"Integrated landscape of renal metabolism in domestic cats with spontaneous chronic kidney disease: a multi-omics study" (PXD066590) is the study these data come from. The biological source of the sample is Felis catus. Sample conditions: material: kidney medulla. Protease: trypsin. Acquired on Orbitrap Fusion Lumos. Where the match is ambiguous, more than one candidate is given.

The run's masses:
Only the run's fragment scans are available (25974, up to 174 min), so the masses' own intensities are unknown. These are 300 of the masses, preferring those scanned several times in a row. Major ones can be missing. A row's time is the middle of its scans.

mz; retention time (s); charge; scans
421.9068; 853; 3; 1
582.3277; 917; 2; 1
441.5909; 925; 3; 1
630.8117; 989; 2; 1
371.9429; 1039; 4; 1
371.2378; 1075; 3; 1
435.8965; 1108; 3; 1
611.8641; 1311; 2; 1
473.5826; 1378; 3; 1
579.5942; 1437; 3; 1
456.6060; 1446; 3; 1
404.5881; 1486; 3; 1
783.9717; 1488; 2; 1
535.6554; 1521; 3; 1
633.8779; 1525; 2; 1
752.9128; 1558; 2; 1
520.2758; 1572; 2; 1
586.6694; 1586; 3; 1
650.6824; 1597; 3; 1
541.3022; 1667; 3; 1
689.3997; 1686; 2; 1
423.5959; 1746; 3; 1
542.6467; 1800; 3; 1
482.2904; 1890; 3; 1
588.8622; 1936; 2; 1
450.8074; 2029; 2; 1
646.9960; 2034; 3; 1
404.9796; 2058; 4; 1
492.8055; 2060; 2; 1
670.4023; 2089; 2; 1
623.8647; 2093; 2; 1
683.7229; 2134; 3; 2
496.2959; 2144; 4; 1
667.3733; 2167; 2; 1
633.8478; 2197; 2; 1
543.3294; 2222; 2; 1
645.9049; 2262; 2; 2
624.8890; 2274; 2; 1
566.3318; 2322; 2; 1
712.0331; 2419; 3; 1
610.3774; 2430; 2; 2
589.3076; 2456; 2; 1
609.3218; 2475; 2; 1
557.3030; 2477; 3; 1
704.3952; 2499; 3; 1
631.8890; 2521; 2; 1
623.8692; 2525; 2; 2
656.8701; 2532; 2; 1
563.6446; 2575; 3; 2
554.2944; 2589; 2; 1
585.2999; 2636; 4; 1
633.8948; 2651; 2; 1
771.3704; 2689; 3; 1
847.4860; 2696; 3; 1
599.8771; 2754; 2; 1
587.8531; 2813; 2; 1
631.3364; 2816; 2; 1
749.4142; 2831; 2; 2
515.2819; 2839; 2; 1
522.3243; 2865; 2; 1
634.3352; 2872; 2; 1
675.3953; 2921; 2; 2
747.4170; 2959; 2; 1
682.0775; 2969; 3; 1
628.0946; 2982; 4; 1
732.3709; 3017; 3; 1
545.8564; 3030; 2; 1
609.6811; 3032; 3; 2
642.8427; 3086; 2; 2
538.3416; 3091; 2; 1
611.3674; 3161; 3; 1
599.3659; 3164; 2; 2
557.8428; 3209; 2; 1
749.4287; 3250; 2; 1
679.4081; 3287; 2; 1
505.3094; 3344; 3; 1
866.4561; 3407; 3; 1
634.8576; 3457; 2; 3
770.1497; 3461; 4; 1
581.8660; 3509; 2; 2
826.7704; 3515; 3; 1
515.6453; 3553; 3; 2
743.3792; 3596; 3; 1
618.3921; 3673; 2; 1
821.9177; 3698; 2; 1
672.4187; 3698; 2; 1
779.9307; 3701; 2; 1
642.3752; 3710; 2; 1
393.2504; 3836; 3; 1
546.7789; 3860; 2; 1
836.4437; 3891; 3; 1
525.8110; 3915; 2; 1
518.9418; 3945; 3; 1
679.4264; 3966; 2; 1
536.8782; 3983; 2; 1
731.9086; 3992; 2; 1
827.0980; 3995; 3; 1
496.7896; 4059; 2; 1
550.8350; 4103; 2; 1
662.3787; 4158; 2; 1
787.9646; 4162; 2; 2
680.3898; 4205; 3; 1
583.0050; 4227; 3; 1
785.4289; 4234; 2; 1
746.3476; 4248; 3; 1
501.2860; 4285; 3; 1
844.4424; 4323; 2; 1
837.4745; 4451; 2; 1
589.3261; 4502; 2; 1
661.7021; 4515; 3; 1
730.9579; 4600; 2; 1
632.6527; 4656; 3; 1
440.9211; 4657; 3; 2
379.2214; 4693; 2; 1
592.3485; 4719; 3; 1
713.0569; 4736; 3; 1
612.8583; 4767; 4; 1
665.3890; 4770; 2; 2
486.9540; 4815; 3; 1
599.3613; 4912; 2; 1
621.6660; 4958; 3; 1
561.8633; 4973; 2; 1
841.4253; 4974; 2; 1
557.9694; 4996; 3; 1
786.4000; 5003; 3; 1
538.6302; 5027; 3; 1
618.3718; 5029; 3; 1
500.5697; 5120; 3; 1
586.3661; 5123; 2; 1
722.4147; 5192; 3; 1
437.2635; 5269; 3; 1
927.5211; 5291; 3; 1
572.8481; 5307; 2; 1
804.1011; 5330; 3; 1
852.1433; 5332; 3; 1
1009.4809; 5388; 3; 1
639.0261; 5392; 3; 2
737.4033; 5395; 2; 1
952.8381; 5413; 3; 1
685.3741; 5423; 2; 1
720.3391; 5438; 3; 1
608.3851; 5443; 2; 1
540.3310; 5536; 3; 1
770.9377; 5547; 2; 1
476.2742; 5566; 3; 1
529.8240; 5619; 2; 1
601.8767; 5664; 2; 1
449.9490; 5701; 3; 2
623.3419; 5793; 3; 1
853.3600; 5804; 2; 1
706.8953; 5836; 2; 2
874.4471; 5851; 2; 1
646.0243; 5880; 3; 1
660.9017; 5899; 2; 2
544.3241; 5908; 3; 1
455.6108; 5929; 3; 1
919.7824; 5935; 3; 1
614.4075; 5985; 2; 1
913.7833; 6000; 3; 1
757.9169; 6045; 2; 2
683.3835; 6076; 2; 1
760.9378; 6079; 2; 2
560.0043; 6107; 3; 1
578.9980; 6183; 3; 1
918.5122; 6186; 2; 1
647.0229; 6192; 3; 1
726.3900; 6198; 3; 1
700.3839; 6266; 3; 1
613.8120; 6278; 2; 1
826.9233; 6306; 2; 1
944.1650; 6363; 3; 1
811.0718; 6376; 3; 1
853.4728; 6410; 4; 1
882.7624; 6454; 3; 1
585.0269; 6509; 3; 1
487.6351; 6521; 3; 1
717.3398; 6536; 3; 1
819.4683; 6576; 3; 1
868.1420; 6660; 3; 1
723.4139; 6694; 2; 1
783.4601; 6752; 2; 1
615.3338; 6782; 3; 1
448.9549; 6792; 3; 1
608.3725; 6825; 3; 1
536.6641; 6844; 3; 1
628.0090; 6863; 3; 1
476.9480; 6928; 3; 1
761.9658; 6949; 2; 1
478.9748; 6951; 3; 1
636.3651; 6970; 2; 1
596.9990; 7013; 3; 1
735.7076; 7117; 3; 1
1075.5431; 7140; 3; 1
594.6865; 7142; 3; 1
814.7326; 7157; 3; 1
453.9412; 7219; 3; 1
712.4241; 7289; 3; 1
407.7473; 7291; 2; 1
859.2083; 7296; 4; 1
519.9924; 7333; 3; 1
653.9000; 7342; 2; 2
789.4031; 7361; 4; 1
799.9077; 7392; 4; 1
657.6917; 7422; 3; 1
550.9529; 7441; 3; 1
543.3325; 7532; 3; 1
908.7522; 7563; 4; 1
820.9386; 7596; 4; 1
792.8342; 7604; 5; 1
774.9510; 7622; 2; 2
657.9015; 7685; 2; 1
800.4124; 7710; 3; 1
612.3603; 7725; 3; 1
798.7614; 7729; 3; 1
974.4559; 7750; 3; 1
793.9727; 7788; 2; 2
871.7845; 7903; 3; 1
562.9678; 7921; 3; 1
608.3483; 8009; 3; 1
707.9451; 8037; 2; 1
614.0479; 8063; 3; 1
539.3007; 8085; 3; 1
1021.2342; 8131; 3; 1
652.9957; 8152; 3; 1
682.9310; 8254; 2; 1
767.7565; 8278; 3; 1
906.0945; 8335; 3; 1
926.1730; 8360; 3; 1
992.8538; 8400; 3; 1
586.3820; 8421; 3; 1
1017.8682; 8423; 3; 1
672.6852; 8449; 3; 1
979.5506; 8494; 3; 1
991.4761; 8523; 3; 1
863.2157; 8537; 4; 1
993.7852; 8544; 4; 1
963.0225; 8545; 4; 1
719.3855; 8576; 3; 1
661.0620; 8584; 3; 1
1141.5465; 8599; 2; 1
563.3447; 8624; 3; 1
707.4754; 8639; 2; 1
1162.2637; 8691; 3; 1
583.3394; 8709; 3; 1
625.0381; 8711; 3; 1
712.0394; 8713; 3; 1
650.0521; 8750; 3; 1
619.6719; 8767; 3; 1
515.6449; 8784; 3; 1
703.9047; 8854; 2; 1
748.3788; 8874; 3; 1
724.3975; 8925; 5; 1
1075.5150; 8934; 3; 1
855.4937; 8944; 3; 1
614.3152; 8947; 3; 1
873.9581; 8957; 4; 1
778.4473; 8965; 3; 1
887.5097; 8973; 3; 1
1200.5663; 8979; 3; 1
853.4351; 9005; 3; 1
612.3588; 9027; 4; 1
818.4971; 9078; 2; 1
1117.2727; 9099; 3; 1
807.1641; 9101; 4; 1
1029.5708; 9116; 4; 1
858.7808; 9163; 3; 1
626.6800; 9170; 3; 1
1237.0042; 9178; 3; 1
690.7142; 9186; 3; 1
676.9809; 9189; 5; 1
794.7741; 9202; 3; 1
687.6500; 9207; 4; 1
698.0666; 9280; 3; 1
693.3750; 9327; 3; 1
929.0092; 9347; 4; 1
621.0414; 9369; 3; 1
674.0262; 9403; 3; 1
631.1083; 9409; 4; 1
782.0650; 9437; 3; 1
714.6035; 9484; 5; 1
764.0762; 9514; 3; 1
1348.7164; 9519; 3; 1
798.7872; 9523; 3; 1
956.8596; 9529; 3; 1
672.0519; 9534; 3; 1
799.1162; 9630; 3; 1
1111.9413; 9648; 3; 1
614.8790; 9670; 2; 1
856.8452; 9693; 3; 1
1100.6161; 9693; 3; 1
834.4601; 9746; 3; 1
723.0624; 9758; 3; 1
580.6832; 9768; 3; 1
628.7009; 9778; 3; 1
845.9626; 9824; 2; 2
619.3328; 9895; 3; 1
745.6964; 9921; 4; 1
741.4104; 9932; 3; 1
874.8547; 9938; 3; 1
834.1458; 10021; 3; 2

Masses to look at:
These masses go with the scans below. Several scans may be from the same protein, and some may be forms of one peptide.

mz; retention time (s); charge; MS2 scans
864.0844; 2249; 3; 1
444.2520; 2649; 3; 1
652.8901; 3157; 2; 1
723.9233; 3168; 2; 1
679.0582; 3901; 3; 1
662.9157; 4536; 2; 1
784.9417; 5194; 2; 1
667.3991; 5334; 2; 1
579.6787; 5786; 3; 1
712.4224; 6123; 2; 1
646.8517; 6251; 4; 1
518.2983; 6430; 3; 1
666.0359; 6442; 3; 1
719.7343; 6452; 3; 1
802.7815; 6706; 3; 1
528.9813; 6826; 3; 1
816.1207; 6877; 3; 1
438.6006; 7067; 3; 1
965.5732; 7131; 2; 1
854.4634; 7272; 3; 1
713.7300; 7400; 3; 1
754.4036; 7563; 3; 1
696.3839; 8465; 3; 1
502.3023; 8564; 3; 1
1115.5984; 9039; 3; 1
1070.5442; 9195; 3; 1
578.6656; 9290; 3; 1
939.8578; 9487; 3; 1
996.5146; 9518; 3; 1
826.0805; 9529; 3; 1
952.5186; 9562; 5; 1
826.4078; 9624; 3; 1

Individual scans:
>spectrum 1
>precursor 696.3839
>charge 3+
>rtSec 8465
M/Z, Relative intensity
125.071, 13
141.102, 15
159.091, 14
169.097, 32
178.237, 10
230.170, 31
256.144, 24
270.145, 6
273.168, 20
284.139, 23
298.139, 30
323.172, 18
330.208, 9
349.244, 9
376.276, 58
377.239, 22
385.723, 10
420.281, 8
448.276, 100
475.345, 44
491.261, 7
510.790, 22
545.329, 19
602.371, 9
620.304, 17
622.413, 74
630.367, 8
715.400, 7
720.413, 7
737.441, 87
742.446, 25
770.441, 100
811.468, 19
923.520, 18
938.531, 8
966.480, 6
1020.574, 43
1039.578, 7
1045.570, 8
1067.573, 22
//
Assignments: 376.276 -> y1; 475.345 -> y2; 622.413 -> y3; 737.441 -> y4; 923.520 -> y5; 1020.574 -> y6; 510.790 -> y6^2; 377.239 -> b1; 448.276 -> b2; 545.329 -> b3; 770.441 -> b5; 938.531 -> b7; 1067.573 -> b8; 720.413 -> y4-17; 349.244 -> a1; 420.281 -> a2; 742.446 -> a5; 1039.578 -> a8; 141.102 -> AP-28 internal; 169.097 -> AP internal; 256.144 -> PW-28 internal; 284.139 -> PW internal; 298.139 -> PAE internal; 323.172 -> PPQ internal; 491.261 -> PPQPA internal; 620.304 -> PPQPAE internal; 159.091 -> imm(W); 230.170 -> cleaved tag
Candidates:
1. (tmt)-FAPPQPAEPWN(deam)FVK(tmt): 99%

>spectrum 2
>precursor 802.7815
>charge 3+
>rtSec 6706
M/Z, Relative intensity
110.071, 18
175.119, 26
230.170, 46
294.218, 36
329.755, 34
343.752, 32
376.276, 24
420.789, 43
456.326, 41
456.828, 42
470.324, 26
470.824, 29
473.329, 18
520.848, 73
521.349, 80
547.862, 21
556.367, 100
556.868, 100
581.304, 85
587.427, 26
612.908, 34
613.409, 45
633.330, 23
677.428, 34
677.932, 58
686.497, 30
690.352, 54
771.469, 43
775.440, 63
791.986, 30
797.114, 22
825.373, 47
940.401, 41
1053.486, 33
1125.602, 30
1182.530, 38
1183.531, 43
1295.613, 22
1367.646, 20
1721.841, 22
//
Assignments: 175.119 -> y1; 581.304 -> y5; 825.373 -> y7; 940.401 -> y8; 1053.486 -> y9; 1182.530 -> y10; 1295.613 -> y11; 587.427 -> b1; 294.218 -> b1^2; 686.497 -> b2; 343.752 -> b2^2; 420.789 -> b4^2; 470.324 -> b5^2; 520.848 -> b6^2; 556.367 -> b7^2; 612.908 -> b8^2; 677.428 -> b9^2; 230.170 -> cleaved tag; 470.824 -> b5^2 iso1; 521.349 -> b6^2 iso1; 556.868 -> b7^2 iso1; 613.409 -> b8^2 iso1; 1183.531 -> y10 iso1
Candidates:
1. (tmt)-K(tmt)VPGVTAIELDEDTGTFR: 99%

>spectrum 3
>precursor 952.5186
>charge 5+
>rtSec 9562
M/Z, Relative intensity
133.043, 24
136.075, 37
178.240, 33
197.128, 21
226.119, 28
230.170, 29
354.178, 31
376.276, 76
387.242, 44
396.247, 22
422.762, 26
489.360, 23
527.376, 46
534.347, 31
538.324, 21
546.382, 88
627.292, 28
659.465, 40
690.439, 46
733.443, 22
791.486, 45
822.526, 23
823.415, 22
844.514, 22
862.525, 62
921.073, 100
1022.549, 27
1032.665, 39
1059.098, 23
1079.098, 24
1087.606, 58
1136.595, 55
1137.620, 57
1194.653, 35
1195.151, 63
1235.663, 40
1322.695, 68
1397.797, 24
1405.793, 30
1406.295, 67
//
Assignments: 376.276 -> y1; 489.360 -> y2; 546.382 -> y3; 659.465 -> y4; 822.526 -> y5; 1032.665 -> y7; 1059.098 -> y16^2; 1087.606 -> y17^2; 1194.653 -> y19^2; 1405.793 -> y23^2; 527.376 -> b3; 690.439 -> b4; 791.486 -> b5; 862.525 -> b6; 1022.549 -> b7; 1136.595 -> b9; 1235.663 -> b10; 1322.695 -> b11; 1079.098 -> y17-17^2; 844.514 -> b6-18; 197.128 -> PV internal; 226.119 -> PQ internal; 354.178 -> PQQ internal; 538.324 -> PVLLD internal; 627.292 -> PQQC(cam)L internal; 133.043 -> imm(C(cam)); 136.075 -> imm(Y); 230.170 -> cleaved tag; 1195.151 -> y19^2 iso1; 1406.295 -> y23^2 iso1
Candidates:
1. (tmt)-LALYTAC(cam)GGVSPQQC(cam)LPVLLDVGTNNEELLRDPLYIGLK(tmt): 90%

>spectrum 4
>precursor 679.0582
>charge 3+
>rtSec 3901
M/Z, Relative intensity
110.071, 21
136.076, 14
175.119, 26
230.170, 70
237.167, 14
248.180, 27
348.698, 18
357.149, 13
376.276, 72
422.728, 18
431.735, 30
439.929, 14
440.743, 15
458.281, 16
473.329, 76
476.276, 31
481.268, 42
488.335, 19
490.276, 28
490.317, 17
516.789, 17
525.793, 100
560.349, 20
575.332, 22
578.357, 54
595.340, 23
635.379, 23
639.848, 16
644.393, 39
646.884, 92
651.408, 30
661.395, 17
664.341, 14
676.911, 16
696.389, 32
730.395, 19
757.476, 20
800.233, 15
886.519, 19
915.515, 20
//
Assignments: 376.276 -> y1; 473.329 -> y2; 237.167 -> y2^2; 644.393 -> y4; 757.476 -> y5; 886.519 -> y6; 578.357 -> y9^2; 458.281 -> b2; 595.340 -> b3; 696.389 -> b4; 348.698 -> b4^2; 440.743 -> b6^2; 490.276 -> b7^2; 525.793 -> b8^2; 575.332 -> b9^2; 639.848 -> b10^2; 661.395 -> y11-18^2; 431.735 -> b6-18^2; 481.268 -> b7-18^2; 516.789 -> b8-18^2; 110.071 -> imm(H); 230.170 -> cleaved tag
Candidates:
1. (tmt)-EVHTPSVAVELGNPK(tmt): 99%

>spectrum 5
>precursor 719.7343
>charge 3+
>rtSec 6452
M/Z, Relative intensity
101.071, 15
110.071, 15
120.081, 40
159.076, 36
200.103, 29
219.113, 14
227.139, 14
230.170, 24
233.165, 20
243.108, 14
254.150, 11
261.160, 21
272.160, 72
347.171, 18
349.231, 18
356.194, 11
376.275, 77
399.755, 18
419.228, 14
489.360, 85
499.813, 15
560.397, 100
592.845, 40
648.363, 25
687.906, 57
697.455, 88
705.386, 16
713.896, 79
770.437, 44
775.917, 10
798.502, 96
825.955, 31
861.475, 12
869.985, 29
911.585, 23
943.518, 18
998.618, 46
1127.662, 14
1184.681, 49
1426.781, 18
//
Assignments: 376.275 -> y1; 489.360 -> y2; 560.397 -> y3; 697.455 -> y4; 349.231 -> y4^2; 798.502 -> y5; 399.755 -> y5^2; 911.585 -> y6; 998.618 -> y7; 499.813 -> y7^2; 1127.662 -> y8; 1184.681 -> y9; 592.845 -> y9^2; 1426.781 -> y11; 713.896 -> y11^2; 770.437 -> y12^2; 869.985 -> y14^2; 943.518 -> y15^2; 159.076 -> b2; 272.160 -> b3; 419.228 -> b4; 648.363 -> y10-17^2; 705.386 -> y11-17^2; 825.955 -> y13-17^2; 861.475 -> y14-17^2; 254.150 -> b3-18; 200.103 -> AQ internal; 219.113 -> FA internal; 233.165 -> LF-28 internal; 243.108 -> NQ internal; 261.160 -> LF internal; 347.171 -> FAQ internal; 356.194 -> QIN internal; 101.071 -> imm(Q); 110.071 -> imm(H); 120.081 -> imm(F); 230.170 -> cleaved tag
Candidates:
1. SALFAQINQGESITHALK(tmt): 99%

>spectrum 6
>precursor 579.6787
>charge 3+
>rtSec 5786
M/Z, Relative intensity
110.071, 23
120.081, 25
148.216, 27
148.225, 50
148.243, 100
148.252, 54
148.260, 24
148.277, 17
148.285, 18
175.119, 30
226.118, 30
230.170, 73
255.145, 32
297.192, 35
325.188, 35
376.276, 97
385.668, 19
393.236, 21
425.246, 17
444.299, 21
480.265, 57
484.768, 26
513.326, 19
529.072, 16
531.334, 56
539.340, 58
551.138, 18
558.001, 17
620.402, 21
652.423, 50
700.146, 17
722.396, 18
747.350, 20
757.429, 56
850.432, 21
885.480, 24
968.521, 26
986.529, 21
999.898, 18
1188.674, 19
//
Assignments: 376.276 -> y1; 539.340 -> y2; 652.423 -> y3; 444.299 -> b2; 531.334 -> b3; 757.429 -> b5; 885.480 -> b6; 986.529 -> b7; 1188.674 -> y8-18; 513.326 -> b3-18; 968.521 -> b7-18; 230.170 -> cleaved tag
Candidates:
1. (tmt)-TLSPEQTVLYK(tmt): 99%

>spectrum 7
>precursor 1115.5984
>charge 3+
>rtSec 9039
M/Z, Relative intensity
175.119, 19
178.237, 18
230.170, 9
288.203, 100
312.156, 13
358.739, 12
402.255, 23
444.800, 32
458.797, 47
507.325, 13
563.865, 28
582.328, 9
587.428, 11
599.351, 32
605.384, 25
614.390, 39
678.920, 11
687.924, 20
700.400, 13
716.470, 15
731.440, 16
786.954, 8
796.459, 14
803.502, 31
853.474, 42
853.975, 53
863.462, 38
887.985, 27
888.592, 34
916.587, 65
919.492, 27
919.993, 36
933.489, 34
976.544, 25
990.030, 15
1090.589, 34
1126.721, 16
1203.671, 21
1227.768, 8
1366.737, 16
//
Assignments: 175.119 -> y1; 288.203 -> y2; 599.351 -> y5; 700.400 -> y6; 863.462 -> y7; 976.544 -> y8; 1090.589 -> y9; 1203.671 -> y10; 1366.737 -> y11; 587.428 -> b1; 716.470 -> b2; 358.739 -> b2^2; 803.502 -> b3; 402.255 -> b3^2; 916.587 -> b4; 458.797 -> b4^2; 507.325 -> b5^2; 1126.721 -> b6; 563.865 -> b6^2; 1227.768 -> b7; 614.390 -> b7^2; 687.924 -> b8^2; 731.440 -> b9^2; 853.474 -> b11^2; 933.489 -> b12^2; 990.030 -> b13^2; 582.328 -> y5-17; 605.384 -> b7-18^2; 678.920 -> b8-18^2; 786.954 -> b10-18^2; 888.592 -> a4; 312.156 -> PVD internal; 230.170 -> cleaved tag; 853.975 -> b11^2 iso1
Candidates:
1. (tmt)-K(tmt)ESIPLTFSEDC(cam)LYLNIYTPVDLR: 99%

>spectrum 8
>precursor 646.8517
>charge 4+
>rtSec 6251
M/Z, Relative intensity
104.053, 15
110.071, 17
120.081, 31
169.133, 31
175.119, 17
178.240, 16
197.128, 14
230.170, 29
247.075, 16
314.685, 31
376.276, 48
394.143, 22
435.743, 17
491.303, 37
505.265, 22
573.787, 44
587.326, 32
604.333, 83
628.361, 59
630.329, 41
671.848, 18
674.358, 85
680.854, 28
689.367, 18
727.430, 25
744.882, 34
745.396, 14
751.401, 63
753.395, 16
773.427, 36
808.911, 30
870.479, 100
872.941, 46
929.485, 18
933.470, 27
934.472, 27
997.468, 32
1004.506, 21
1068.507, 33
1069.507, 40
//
Assignments: 376.276 -> y1; 491.303 -> y2; 628.361 -> y3; 314.685 -> y3^2; 727.430 -> y4; 573.787 -> b7^2; 630.329 -> b8^2; 680.854 -> b9^2; 744.882 -> b10^2; 808.911 -> b11^2; 872.941 -> b12^2; 929.485 -> b13^2; 604.333 -> y8-17^2; 870.479 -> b5-18; 435.743 -> b5-18^2; 671.848 -> b9-18^2; 104.053 -> imm(M); 110.071 -> imm(H); 230.170 -> cleaved tag
Candidates:
1. (tmt)-LREEMEEITQQQLVHDK(tmt): 99%

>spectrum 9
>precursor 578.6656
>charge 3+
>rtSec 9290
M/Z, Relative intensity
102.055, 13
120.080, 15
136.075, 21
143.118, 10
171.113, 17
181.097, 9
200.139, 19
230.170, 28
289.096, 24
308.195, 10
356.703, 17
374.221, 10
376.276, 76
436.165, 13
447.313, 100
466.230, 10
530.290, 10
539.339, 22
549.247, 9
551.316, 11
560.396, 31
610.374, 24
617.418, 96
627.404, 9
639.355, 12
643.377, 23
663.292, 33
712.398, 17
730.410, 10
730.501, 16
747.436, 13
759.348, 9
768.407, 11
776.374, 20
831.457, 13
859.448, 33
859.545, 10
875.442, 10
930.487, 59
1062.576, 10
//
Assignments: 376.276 -> y1; 447.313 -> y2; 560.396 -> y3; 617.418 -> y4; 730.501 -> y5; 859.545 -> y6; 663.292 -> b5; 776.374 -> b6; 875.442 -> b7; 759.348 -> b6-17; 200.139 -> a2; 143.118 -> IG-28 internal; 171.113 -> IG internal; 289.096 -> C(cam)Q internal; 436.165 -> C(cam)QF internal; 549.247 -> IC(cam)QF internal; 102.055 -> imm(E); 120.080 -> imm(F); 230.170 -> cleaved tag
Candidates:
1. NIC(cam)QFLVEIGLAK(tmt): 99%

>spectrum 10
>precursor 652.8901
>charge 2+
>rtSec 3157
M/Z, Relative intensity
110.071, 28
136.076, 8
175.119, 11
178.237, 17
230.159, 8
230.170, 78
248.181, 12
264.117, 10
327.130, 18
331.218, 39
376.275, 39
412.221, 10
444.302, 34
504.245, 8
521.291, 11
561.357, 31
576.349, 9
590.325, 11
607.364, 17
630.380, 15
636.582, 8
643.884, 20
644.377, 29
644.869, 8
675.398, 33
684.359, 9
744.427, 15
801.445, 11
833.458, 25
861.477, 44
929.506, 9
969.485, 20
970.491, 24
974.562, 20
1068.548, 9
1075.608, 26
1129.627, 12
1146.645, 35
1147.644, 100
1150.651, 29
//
Assignments: 376.275 -> y1; 561.357 -> y3; 675.398 -> y4; 861.477 -> y5; 974.562 -> y6; 331.218 -> b1; 444.302 -> b2; 630.380 -> b3; 744.427 -> b4; 801.445 -> b5; 929.506 -> b6; 643.884 -> precursor-18^2; 644.377 -> precursor-17^2; 230.170 -> cleaved tag
Candidates:
1. (tmt)-TLWNGQK(tmt): 99%

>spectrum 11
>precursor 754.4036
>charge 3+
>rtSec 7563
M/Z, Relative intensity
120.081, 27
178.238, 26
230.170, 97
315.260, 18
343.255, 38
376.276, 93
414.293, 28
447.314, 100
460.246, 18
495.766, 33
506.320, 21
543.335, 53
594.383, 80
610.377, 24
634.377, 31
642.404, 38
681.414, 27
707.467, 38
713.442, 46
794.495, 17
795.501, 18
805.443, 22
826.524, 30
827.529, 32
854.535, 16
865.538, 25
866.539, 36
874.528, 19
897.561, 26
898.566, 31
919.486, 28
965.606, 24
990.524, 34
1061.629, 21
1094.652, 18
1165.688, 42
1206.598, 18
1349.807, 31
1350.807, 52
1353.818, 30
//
Assignments: 376.276 -> y1; 447.314 -> y2; 594.383 -> y3; 707.467 -> y4; 854.535 -> y5; 506.320 -> b2; 634.377 -> b3; 805.443 -> b5; 919.486 -> b6; 990.524 -> b7; 1206.598 -> b9; 120.081 -> imm(F); 230.170 -> cleaved tag
Candidates:
1. (tmt)-YLQGNNASENSFLFAK(tmt): 98%
Probable second peptide in the scan: (tmt)-LAEVALAYAK(tmt) (2+, m/z 753.97): 414.293 -> b2; 543.335 -> b3; 610.377 -> y3; 642.404 -> b4; 681.414 -> y4; 713.442 -> b5; 794.495 -> y5; 826.524 -> b6; 865.538 -> y6; 897.561 -> b7

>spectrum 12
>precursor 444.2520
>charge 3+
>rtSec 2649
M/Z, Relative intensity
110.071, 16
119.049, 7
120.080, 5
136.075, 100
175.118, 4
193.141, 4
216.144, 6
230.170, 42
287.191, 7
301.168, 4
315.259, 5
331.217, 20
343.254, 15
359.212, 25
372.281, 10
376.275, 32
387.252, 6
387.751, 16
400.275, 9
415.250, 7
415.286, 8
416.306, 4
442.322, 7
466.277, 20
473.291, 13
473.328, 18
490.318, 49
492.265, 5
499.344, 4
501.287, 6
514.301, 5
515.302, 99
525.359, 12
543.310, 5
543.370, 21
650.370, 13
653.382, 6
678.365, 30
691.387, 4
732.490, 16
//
Assignments: 376.275 -> y1; 490.318 -> y2; 653.382 -> y3; 287.191 -> b1; 400.275 -> b2; 515.302 -> b3; 678.365 -> b4; 473.291 -> y2-17; 372.281 -> a2; 650.370 -> a4; 136.075 -> imm(Y); 230.170 -> cleaved tag
Candidates:
1. (tmt)-GIDYYNK(tmt): 99%

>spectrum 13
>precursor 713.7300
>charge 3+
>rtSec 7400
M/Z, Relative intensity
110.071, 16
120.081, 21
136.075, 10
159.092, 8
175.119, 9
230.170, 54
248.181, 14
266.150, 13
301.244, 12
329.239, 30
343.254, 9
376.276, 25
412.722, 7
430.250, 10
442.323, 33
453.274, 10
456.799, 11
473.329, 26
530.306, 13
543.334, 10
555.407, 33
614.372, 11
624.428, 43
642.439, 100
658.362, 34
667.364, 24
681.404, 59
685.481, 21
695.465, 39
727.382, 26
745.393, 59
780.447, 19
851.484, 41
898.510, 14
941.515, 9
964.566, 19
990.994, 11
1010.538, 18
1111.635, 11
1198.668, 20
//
Assignments: 175.119 -> y1; 530.306 -> y4; 667.364 -> y5; 780.447 -> y6; 851.484 -> y7; 964.566 -> y8; 1111.635 -> y9; 1198.668 -> y10; 430.250 -> b2; 543.334 -> b3; 658.362 -> b4; 745.393 -> b5; 941.515 -> b7; 727.382 -> b5-18; 1010.538 -> b8-18; 110.071 -> imm(H); 120.081 -> imm(F); 230.170 -> cleaved tag
Candidates:
1. (tmt)-EAIDSPVSFLALHNQIR: 99%

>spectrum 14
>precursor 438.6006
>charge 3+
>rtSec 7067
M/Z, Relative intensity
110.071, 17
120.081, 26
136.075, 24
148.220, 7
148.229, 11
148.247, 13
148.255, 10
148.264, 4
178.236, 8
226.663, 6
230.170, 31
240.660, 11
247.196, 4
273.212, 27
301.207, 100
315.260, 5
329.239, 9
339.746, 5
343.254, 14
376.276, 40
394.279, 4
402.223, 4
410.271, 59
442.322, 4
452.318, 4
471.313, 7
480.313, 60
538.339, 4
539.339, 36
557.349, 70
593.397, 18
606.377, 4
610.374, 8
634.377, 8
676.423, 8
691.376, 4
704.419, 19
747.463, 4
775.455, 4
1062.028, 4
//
Assignments: 376.276 -> y1; 539.339 -> y2; 610.374 -> y3; 329.239 -> b1; 442.322 -> b2; 557.349 -> b3; 704.419 -> b4; 775.455 -> b5; 676.423 -> a4; 747.463 -> a5; 120.081 -> imm(F); 136.075 -> imm(Y); 230.170 -> cleaved tag
Candidates:
1. (tmt)-VLDFAYK(tmt): 99%

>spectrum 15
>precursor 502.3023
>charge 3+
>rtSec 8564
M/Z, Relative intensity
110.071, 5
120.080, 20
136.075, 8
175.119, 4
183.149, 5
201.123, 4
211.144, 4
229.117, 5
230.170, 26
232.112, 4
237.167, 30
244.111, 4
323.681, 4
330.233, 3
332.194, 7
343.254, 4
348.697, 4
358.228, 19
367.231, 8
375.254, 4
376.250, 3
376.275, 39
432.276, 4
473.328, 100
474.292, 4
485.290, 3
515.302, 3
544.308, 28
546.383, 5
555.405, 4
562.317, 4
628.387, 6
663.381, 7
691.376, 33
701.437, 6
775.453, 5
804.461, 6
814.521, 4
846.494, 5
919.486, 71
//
Assignments: 376.275 -> y1; 473.328 -> y2; 237.167 -> y2^2; 701.437 -> y4; 814.521 -> y5; 358.228 -> b1; 544.308 -> b2; 691.376 -> b3; 804.461 -> b4; 919.486 -> b5; 330.233 -> a1; 663.381 -> a3; 183.149 -> LP-28 internal; 201.123 -> LD-28 internal; 211.144 -> LP internal; 229.117 -> LD internal; 120.080 -> imm(F); 230.170 -> cleaved tag
Candidates:
1. (tmt)-QWFLDLPK(tmt): 99%

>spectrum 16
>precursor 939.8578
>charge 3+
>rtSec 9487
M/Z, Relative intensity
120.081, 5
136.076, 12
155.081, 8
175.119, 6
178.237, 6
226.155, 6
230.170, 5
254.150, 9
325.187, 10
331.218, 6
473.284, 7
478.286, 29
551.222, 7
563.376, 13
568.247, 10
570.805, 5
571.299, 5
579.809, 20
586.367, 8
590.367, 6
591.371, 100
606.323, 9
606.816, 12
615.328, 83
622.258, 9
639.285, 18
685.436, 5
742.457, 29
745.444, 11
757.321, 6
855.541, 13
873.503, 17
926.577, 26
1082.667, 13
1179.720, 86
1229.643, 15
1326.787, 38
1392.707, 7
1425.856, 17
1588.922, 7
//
Assignments: 175.119 -> y1; 473.284 -> y5; 586.367 -> y6; 685.436 -> y7; 742.457 -> y8; 855.541 -> y9; 926.577 -> y10; 1082.667 -> y12; 1179.720 -> y13; 590.367 -> y13^2; 1326.787 -> y14; 1425.856 -> y15; 1588.922 -> y16; 331.218 -> b1; 478.286 -> b2; 591.371 -> b3; 745.444 -> b5; 873.503 -> b6; 1229.643 -> b10; 1392.707 -> b11; 563.376 -> a3; 155.081 -> PG internal; 254.150 -> PGV internal; 325.187 -> PGVA internal; 568.247 -> PGQGNN internal; 120.081 -> imm(F); 136.076 -> imm(Y); 230.170 -> cleaved tag
Candidates:
1. (tmt)-TFIPGQGNNAYVFPGVALGVIAGGIR: 99%

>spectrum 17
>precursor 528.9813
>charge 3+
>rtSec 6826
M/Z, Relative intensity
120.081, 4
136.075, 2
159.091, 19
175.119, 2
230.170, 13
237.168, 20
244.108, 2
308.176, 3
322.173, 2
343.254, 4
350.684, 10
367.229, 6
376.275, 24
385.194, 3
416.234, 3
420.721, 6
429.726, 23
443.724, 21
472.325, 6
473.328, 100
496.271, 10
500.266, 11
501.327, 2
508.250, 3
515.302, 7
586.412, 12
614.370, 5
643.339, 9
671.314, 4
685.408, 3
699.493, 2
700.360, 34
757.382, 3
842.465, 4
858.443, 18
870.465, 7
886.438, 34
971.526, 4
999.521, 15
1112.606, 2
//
Assignments: 376.275 -> y1; 473.328 -> y2; 237.168 -> y2^2; 586.412 -> y3; 699.493 -> y4; 367.229 -> b1; 496.271 -> b2; 643.339 -> b3; 322.173 -> b3^2; 700.360 -> b4; 350.684 -> b4^2; 886.438 -> b5; 443.724 -> b5^2; 999.521 -> b6; 500.266 -> b6^2; 1112.606 -> b7; 858.443 -> a5; 971.526 -> a6; 244.108 -> GW internal; 120.081 -> imm(F); 159.091 -> imm(W); 230.170 -> cleaved tag
Candidates:
1. (tmt)-HEFGWLLPK(tmt): 99%

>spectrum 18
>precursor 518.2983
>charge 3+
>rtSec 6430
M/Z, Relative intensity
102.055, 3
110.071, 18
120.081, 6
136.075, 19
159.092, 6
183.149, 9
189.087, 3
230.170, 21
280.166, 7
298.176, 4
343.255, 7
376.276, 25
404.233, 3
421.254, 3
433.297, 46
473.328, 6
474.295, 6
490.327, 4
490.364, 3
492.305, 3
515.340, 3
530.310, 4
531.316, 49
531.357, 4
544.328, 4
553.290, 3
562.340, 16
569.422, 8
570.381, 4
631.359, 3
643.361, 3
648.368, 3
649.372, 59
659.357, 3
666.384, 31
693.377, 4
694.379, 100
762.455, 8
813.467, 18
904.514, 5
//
Assignments: 376.276 -> y1; 433.297 -> y2; 562.340 -> y3; 649.372 -> y4; 762.455 -> y5; 343.255 -> b1; 474.295 -> b2; 531.316 -> b3; 694.379 -> b4; 904.514 -> b6; 544.328 -> y3-18; 631.359 -> y4-18; 421.254 -> y6-18^2; 666.384 -> a4; 280.166 -> PLS-18 internal; 298.176 -> PLS internal; 102.055 -> imm(E); 136.075 -> imm(Y); 230.170 -> cleaved tag
Candidates:
1. (tmt)-LMGYPLSEGK(tmt): 99%

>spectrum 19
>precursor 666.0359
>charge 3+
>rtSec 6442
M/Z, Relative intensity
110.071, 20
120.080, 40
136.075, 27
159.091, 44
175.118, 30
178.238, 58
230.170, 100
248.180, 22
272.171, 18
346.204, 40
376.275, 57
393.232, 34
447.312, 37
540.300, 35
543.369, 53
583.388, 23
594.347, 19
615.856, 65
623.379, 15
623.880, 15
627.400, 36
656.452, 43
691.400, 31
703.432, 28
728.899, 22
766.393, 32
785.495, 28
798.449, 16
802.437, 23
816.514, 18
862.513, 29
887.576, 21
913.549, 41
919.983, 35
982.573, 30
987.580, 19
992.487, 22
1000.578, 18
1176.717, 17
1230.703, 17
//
Assignments: 175.118 -> y1; 1230.703 -> y8; 615.856 -> y8^2; 728.899 -> y10^2; 802.437 -> y11^2; 393.232 -> b1; 540.300 -> b2; 766.393 -> b4; 992.487 -> b6; 798.449 -> b9^2; 987.580 -> y6-17; 120.080 -> imm(F); 136.075 -> imm(Y); 230.170 -> cleaved tag
Candidates:
1. (tmt)-YFPEPEVFK(tmt)PER: 98%

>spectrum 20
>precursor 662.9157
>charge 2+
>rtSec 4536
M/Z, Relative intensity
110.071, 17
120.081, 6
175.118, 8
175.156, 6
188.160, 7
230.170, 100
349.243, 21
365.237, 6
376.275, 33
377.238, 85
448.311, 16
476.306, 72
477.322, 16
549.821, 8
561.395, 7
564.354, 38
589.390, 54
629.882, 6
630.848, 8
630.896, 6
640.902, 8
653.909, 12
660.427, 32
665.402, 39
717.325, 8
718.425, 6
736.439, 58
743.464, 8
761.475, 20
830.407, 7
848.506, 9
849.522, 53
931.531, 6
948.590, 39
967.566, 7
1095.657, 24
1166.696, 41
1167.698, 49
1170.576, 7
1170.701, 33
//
Assignments: 376.275 -> y1; 477.322 -> y2; 564.354 -> y3; 665.402 -> y4; 736.439 -> y5; 849.522 -> y6; 948.590 -> y7; 377.238 -> b1; 476.306 -> b2; 589.390 -> b3; 660.427 -> b4; 761.475 -> b5; 848.506 -> b6; 718.425 -> y5-18; 743.464 -> b5-18; 349.243 -> a1; 448.311 -> a2; 561.395 -> a3; 653.909 -> precursor-18^2; 120.081 -> imm(F); 230.170 -> cleaved tag
Candidates:
1. (tmt)-FVIATSTK(tmt): 99%

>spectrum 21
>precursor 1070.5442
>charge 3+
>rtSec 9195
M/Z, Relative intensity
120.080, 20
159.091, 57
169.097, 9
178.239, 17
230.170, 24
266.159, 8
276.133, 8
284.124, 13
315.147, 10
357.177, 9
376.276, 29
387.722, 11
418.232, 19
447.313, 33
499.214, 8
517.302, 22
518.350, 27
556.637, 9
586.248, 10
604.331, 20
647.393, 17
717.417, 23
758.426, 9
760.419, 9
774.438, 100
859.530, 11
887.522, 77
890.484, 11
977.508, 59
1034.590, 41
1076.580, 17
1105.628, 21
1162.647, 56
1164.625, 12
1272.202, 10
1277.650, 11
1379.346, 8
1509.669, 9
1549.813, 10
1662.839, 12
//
Assignments: 376.276 -> y1; 447.313 -> y2; 518.350 -> y3; 647.393 -> y4; 890.484 -> y6; 977.508 -> y7; 1076.580 -> y8; 1277.650 -> y10; 418.232 -> b2; 517.302 -> b3; 604.331 -> b4; 717.417 -> b5; 774.438 -> b6; 887.522 -> b7; 1034.590 -> b8; 1105.628 -> b9; 1162.647 -> b10; 758.426 -> y5-17; 859.530 -> a7; 169.097 -> PA internal; 276.133 -> FAG internal; 284.124 -> PAD internal; 315.147 -> AGW internal; 499.214 -> PADTN internal; 586.248 -> PADTNS internal; 120.080 -> imm(F); 159.091 -> imm(W); 230.170 -> cleaved tag
Candidates:
1. (tmt)-GMVSLGIFAGWAEPADTNSVSDQEAAK(tmt): 99%

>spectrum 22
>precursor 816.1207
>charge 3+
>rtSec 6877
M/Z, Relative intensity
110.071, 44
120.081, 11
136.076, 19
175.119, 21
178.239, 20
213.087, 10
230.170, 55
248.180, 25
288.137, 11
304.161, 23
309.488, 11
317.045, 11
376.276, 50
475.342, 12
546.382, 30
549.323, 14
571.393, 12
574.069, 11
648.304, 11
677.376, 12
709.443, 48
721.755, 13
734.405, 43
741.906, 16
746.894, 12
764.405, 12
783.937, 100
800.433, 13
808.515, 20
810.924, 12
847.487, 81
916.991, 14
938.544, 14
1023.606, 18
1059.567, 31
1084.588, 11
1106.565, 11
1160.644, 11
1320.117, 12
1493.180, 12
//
Assignments: 376.276 -> y1; 475.342 -> y2; 546.382 -> y3; 709.443 -> y4; 808.515 -> y5; 1023.606 -> y7; 1160.644 -> y8; 800.433 -> y12^2; 549.323 -> b3; 677.376 -> b4; 734.405 -> b5; 847.487 -> b6; 1059.567 -> b8; 746.894 -> b12-18^2; 810.924 -> b13-18^2; 213.087 -> PD internal; 110.071 -> imm(H); 120.081 -> imm(F); 136.076 -> imm(Y); 230.170 -> cleaved tag
Candidates:
1. (tmt)-FTAQGLPDLNHSQVYAVK(tmt): 99%

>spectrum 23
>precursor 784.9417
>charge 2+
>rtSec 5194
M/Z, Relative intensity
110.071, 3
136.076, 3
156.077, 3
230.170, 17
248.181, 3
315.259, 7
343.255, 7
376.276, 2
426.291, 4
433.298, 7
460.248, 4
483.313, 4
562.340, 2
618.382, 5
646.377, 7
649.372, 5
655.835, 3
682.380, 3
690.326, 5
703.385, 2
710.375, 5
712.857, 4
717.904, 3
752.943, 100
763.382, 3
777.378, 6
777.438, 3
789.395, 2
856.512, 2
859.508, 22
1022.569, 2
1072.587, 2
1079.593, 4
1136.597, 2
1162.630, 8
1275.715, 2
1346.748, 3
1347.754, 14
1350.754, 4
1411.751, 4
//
Compared with scan 18, this peptide measures about 16.00 Da heavier. The peaks in common include that scan's b1, y1, y2, y3 and y4. Moved by the same mass: scan 18's b4 to 710.375.
Assignments: 376.276 -> y1; 433.298 -> y2; 562.340 -> y3; 649.372 -> y4; 859.508 -> y6; 1022.569 -> y7; 1079.593 -> y8; 343.255 -> b1; 710.375 -> b4; 1136.597 -> b8; 1162.630 -> y9-64; 426.291 -> b2-64; 483.313 -> b3-64; 646.377 -> b4-64; 856.512 -> b6-64; 1072.587 -> b8-64; 315.259 -> a1; 682.380 -> a4; 752.943 -> precursor-64^2; 136.076 -> imm(Y); 230.170 -> cleaved tag
Candidates:
1. (tmt)-LM(ox)GYPLSEGK(tmt): 99%

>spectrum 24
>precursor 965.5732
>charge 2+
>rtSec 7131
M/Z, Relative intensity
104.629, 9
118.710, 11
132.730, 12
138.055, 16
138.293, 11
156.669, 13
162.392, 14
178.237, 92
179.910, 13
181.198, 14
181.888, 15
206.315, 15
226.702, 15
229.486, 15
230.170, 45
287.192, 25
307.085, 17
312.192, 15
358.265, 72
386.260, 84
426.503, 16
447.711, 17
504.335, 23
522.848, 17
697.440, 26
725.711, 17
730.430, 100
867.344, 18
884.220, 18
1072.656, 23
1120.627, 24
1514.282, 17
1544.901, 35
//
Assignments: 504.335 -> y2; 730.430 -> y4; 1120.627 -> y7; 1544.901 -> y11; 287.192 -> b1; 386.260 -> b2; 697.440 -> b5; 1072.656 -> b8; 358.265 -> a2; 312.192 -> PLT internal; 230.170 -> cleaved tag
Candidates:
1. (tmt)-GVPLTIYVQPEQK(tmt): 99%

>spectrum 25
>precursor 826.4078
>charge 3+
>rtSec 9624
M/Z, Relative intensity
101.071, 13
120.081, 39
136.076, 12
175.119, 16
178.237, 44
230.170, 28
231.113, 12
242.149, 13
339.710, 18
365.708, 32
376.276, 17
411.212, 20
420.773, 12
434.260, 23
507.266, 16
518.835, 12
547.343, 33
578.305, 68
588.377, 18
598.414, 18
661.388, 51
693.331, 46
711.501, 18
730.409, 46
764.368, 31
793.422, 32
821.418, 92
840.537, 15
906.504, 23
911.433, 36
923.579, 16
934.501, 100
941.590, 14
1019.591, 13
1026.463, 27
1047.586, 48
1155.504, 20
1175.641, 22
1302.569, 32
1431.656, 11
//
Assignments: 175.119 -> y1; 507.266 -> y4; 578.305 -> y5; 693.331 -> y6; 764.368 -> y7; 911.433 -> y8; 1026.463 -> y9; 1155.504 -> y10; 1302.569 -> y11; 434.260 -> b2; 547.343 -> b3; 661.388 -> b4; 821.418 -> b5; 934.501 -> b6; 1047.586 -> b7; 1175.641 -> b8; 793.422 -> a5; 906.504 -> a6; 1019.591 -> a7; 242.149 -> IQ internal; 101.071 -> imm(Q); 120.081 -> imm(F); 230.170 -> cleaved tag
Candidates:
1. (tmt)-FGINC(cam)LIQFEDFAN(deam)ANAFR: 99%

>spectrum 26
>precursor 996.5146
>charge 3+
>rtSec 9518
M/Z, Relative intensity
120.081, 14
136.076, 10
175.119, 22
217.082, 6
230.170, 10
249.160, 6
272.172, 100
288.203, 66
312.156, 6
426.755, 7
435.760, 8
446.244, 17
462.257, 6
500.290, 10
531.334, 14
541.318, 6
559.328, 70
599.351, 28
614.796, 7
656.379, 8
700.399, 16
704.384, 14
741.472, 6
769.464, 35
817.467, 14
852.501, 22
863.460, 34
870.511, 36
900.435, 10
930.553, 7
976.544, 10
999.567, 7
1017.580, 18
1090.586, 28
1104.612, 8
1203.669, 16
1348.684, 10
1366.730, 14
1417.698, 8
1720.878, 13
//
Relative to scan 7, the neutral mass is about 357.25 Da lighter. Recurring here: that scan's y2, y5, y6, y7, y8, y9, y10 and y11. Shifted by that mass: that scan's b3 to 446.244 (b2 here), b4 to 559.328 (b3 here), b6 to 769.464 (b5 here), b7 to 870.511 (b6 here).
Assignments: 175.119 -> y1; 288.203 -> y2; 599.351 -> y5; 700.399 -> y6; 863.460 -> y7; 976.544 -> y8; 1090.586 -> y9; 1203.669 -> y10; 1366.730 -> y11; 446.244 -> b2; 559.328 -> b3; 656.379 -> b4; 769.464 -> b5; 870.511 -> b6; 1017.580 -> b7; 1104.612 -> b8; 1348.684 -> b10; 541.318 -> b3-18; 852.501 -> b6-18; 999.567 -> b7-18; 531.334 -> a3; 741.472 -> a5; 217.082 -> SE internal; 312.156 -> PVD internal; 120.081 -> imm(F); 136.076 -> imm(Y); 230.170 -> cleaved tag
Candidates:
1. (tmt)-ESIPLTFSEDC(cam)LYLNIYTPVDLR: 99%

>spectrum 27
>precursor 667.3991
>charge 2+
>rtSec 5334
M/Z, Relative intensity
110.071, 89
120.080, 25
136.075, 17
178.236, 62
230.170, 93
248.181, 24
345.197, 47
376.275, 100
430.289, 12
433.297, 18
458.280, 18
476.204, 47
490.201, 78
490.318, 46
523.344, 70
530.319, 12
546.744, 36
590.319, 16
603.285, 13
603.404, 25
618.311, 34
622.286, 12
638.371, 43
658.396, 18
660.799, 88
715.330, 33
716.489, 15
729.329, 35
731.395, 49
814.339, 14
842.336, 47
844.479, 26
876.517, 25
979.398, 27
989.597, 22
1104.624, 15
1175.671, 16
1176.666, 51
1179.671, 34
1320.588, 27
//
Assignments: 376.275 -> y1; 433.297 -> y2; 490.318 -> y3; 603.404 -> y4; 716.489 -> y5; 876.517 -> y6; 989.597 -> y7; 345.197 -> b1; 458.280 -> b2; 618.311 -> b3; 731.395 -> b4; 844.479 -> b5; 430.289 -> a2; 590.319 -> a3; 658.396 -> precursor-18^2; 230.170 -> cleaved tag
Candidates:
1. (tmt)-DIC(cam)LIGGK(tmt): 99%
Probable second peptide in the scan: (tmt)-YC(cam)C(cam)EHLLDHITNNQDFK(tmt) (4+, m/z 667.08): 523.344 -> y2; 638.371 -> y3; 842.336 -> b4; 979.398 -> b5; 1320.588 -> b8

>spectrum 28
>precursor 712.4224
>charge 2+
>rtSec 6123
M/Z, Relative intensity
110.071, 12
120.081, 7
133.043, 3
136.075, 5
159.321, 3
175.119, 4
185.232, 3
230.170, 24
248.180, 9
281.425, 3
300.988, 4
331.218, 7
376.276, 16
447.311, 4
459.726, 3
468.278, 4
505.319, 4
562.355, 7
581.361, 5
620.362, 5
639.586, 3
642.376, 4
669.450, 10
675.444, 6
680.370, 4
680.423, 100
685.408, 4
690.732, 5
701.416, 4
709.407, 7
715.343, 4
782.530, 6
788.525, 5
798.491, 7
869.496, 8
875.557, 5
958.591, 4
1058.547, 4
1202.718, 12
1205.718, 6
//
Assignments: 376.276 -> y1; 562.355 -> y2; 675.444 -> y3; 788.525 -> y4; 875.557 -> y5; 331.218 -> b1; 958.591 -> y6-64; 685.408 -> b5-64; 798.491 -> b6-64; 680.423 -> precursor-64^2; 230.170 -> cleaved tag
Candidates:
1. (tmt)-TAM(ox)SLLWK(tmt): 90%

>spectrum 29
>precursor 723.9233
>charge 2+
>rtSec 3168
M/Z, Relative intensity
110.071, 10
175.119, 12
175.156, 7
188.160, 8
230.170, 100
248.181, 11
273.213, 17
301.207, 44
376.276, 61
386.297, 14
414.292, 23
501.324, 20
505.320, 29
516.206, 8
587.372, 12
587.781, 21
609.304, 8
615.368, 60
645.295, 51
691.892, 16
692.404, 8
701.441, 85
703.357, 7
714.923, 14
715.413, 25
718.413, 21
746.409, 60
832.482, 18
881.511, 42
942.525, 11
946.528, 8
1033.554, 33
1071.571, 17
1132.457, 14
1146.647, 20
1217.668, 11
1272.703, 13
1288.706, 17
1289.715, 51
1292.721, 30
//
Assignments: 376.276 -> y1; 505.320 -> y2; 701.441 -> y4; 832.482 -> y5; 946.528 -> y6; 1033.554 -> y7; 1146.647 -> y8; 301.207 -> b1; 414.292 -> b2; 501.324 -> b3; 615.368 -> b4; 746.409 -> b5; 942.525 -> b7; 1071.571 -> b8; 273.213 -> a1; 386.297 -> a2; 587.372 -> a4; 718.413 -> a5; 714.923 -> precursor-18^2; 715.413 -> precursor-17^2; 230.170 -> cleaved tag
Candidates:
1. (tmt)-AISNMPVEK(tmt): 99%

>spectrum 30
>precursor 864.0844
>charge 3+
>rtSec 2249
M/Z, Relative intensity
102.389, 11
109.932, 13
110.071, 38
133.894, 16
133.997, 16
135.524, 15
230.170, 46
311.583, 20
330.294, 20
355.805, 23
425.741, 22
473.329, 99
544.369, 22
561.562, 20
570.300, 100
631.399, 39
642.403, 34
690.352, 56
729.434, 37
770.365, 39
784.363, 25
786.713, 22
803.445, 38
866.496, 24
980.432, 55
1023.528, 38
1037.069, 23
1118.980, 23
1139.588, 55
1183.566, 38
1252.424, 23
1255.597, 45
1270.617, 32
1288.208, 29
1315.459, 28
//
Assignments: 473.329 -> y2; 544.369 -> y3; 631.399 -> y4; 803.445 -> y6; 1023.528 -> y8; 1183.566 -> y9; 642.403 -> b4; 729.434 -> b5; 866.496 -> b6; 1139.588 -> b9; 570.300 -> b9^2; 1270.617 -> b10; 784.363 -> b12^2; 980.432 -> b16^2; 110.071 -> imm(H); 230.170 -> cleaved tag
Candidates:
1. (tmt)-LEAVSHASDMHC(cam)GYGDSAPK(tmt): 99%

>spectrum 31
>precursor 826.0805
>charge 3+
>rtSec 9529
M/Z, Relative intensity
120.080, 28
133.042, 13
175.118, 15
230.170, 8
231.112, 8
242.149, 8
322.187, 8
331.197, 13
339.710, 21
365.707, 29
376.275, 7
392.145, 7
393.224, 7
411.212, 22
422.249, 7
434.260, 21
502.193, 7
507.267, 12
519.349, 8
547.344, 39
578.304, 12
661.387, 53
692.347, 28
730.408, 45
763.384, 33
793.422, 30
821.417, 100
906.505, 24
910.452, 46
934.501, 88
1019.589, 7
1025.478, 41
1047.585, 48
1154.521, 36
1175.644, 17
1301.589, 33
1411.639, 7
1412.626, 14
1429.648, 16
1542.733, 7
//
Against scan 25, the neutral mass is about 0.98 Da lighter. Shared peaks include that scan's b4, b5, b6, b7, b8, y1, y4 and y5. Moved by the same mass: scan 25's y6 to 692.347, y7 to 763.384, y8 to 910.452, y9 to 1025.478, y10 to 1154.521.
Assignments: 175.118 -> y1; 322.187 -> y2; 393.224 -> y3; 507.267 -> y4; 578.304 -> y5; 692.347 -> y6; 763.384 -> y7; 910.452 -> y8; 1025.478 -> y9; 1154.521 -> y10; 1301.589 -> y11; 1429.648 -> y12; 1542.733 -> y13; 434.260 -> b2; 547.344 -> b3; 661.387 -> b4; 821.417 -> b5; 934.501 -> b6; 1047.585 -> b7; 1175.644 -> b8; 1411.639 -> y12-18; 1412.626 -> y12-17; 519.349 -> a3; 793.422 -> a5; 906.505 -> a6; 1019.589 -> a7; 242.149 -> IQ internal; 392.145 -> FED internal; 120.080 -> imm(F); 133.042 -> imm(C(cam)); 230.170 -> cleaved tag
Candidates:
1. (tmt)-FGINC(cam)LIQFEDFANANAFR: 99%

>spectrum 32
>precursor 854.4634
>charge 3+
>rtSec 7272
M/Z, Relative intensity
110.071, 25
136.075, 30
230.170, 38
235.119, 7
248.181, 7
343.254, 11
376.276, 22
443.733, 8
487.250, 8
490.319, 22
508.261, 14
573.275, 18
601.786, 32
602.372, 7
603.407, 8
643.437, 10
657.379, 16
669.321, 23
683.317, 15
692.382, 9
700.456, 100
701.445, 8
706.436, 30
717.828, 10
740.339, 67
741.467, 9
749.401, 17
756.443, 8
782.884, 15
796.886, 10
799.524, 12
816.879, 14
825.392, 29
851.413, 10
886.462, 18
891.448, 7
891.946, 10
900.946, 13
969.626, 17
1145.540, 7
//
Assignments: 376.276 -> y1; 490.319 -> y2; 603.407 -> y3; 700.456 -> y4; 799.524 -> y5; 969.626 -> y7; 508.261 -> b2; 692.382 -> b4; 749.401 -> b5; 886.462 -> b6; 443.733 -> b6^2; 487.250 -> b7^2; 1145.540 -> b9; 573.275 -> b9^2; 601.786 -> b10^2; 683.317 -> b11^2; 740.339 -> b12^2; 796.886 -> b13^2; 825.392 -> b14^2; 816.879 -> b14-17^2; 110.071 -> imm(H); 136.075 -> imm(Y); 230.170 -> cleaved tag
Candidates:
1. (tmt)-YDIAGHSGDGYNIGLVPINK(tmt): 99%

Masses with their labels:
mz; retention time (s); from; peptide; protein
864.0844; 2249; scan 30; (tmt)-LEAVSHASDMHC(cam)GYGDSAPK(tmt); CAP1
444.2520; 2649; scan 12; (tmt)-GIDYYNK(tmt); GBA3
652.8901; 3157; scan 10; (tmt)-TLWNGQK(tmt); CAP1
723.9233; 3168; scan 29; (tmt)-AISNMPVEK(tmt); ENPEP
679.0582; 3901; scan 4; (tmt)-EVHTPSVAVELGNPK(tmt); VWA5A
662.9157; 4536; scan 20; (tmt)-FVIATSTK(tmt); 60S ribosomal protein L6 (A0ABI7Y2M1)
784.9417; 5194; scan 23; (tmt)-LM(ox)GYPLSEGK(tmt); CES-K1
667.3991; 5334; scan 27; (tmt)-DIC(cam)LIGGK(tmt); VWA8
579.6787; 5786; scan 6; (tmt)-TLSPEQTVLYK(tmt); VWA5A
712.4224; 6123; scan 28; (tmt)-TAM(ox)SLLWK(tmt); CES-K1
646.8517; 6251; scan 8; (tmt)-LREEMEEITQQQLVHDK(tmt); MTOR
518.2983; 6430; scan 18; (tmt)-LMGYPLSEGK(tmt); CES-K1
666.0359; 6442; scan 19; (tmt)-YFPEPEVFK(tmt)PER; CYP39A1
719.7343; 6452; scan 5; SALFAQINQGESITHALK(tmt); CAP1
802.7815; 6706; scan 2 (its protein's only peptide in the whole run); (tmt)-K(tmt)VPGVTAIELDEDTGTFR; a variant or close relative of FXR2 (rests on one peptide)
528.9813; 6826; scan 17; (tmt)-HEFGWLLPK(tmt); CES-K1
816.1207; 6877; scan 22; (tmt)-FTAQGLPDLNHSQVYAVK(tmt); UPF1
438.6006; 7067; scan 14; (tmt)-VLDFAYK(tmt); ME3
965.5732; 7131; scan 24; (tmt)-GVPLTIYVQPEQK(tmt); ENPEP
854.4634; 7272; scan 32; (tmt)-YDIAGHSGDGYNIGLVPINK(tmt); VWA8
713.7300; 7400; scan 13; (tmt)-EAIDSPVSFLALHNQIR; UPF1
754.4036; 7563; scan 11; (tmt)-YLQGNNASENSFLFAK(tmt); ACAD11
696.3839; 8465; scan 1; (tmt)-FAPPQPAEPWN(deam)FVK(tmt); CES-K1
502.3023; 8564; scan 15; (tmt)-QWFLDLPK(tmt); ENPEP
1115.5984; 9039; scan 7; (tmt)-K(tmt)ESIPLTFSEDC(cam)LYLNIYTPVDLR; CES-K1
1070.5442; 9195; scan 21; (tmt)-GMVSLGIFAGWAEPADTNSVSDQEAAK(tmt); GBA3
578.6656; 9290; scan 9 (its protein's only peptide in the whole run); NIC(cam)QFLVEIGLAK(tmt); EIF1 (rests on one peptide)
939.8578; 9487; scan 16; (tmt)-TFIPGQGNNAYVFPGVALGVIAGGIR; ME3
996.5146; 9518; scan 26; (tmt)-ESIPLTFSEDC(cam)LYLNIYTPVDLR; CES-K1
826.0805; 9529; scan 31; (tmt)-FGINC(cam)LIQFEDFANANAFR; ME3
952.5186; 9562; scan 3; (tmt)-LALYTAC(cam)GGVSPQQC(cam)LPVLLDVGTNNEELLRDPLYIGLK(tmt); ME3
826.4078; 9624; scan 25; (tmt)-FGINC(cam)LIQFEDFAN(deam)ANAFR; ME3

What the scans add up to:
- Scans 1, 7, 17, 18, 23, 26 and 28: 6 peptides of Carboxylic ester hydrolase (CES-K1, Q766D7). These scans cover residues 66-79, 106-129, 353-371 and 376-383 of its 566 residues.
- Scans 3, 14, 16, 25 and 31: 4 peptides of Malic enzyme (ME3, A0ABI7YKI8). These scans cover residues 307-345, 369-387, 579-604 and 650-656 of its 702 residues.
- Scans 4 and 6: 2 peptides of von Willebrand factor A domain containing 5A (VWA5A, A0ABI7Z450). These scans cover residues 236-250 and 483-493 of its 790 residues.
- Scans 5, 10 and 30: 3 peptides of Adenylyl cyclase-associated protein (CAP1, A0ABI8AJ08). These scans cover residues 22-41, 259-276 and 463-469 of its 479 residues.
- Scans 12 and 21: 2 peptides of Glucosylceramidase beta 3 (gene/pseudogene) (GBA3, A0ABI7ZGT9). These scans cover residues 96-102 and 218-244 of its 469 residues.
- Scans 13 and 22: 2 peptides of Upf1 domain-containing protein (UPF1, A0ABI8AFG5). These scans cover residues 475-492 and 562-578 of its 1130 residues.
- Scans 15, 24 and 29: 3 peptides of Aminopeptidase (ENPEP, A0ABI7YXB6). These scans cover residues 250-258, 299-311 and 943-950 of its 952 residues.
- Scans 27 and 32: 2 peptides of VWFA domain-containing protein (VWA8, A0ABI7Y807). These scans cover residues 442-449 and 1759-1778 of its 1906 residues.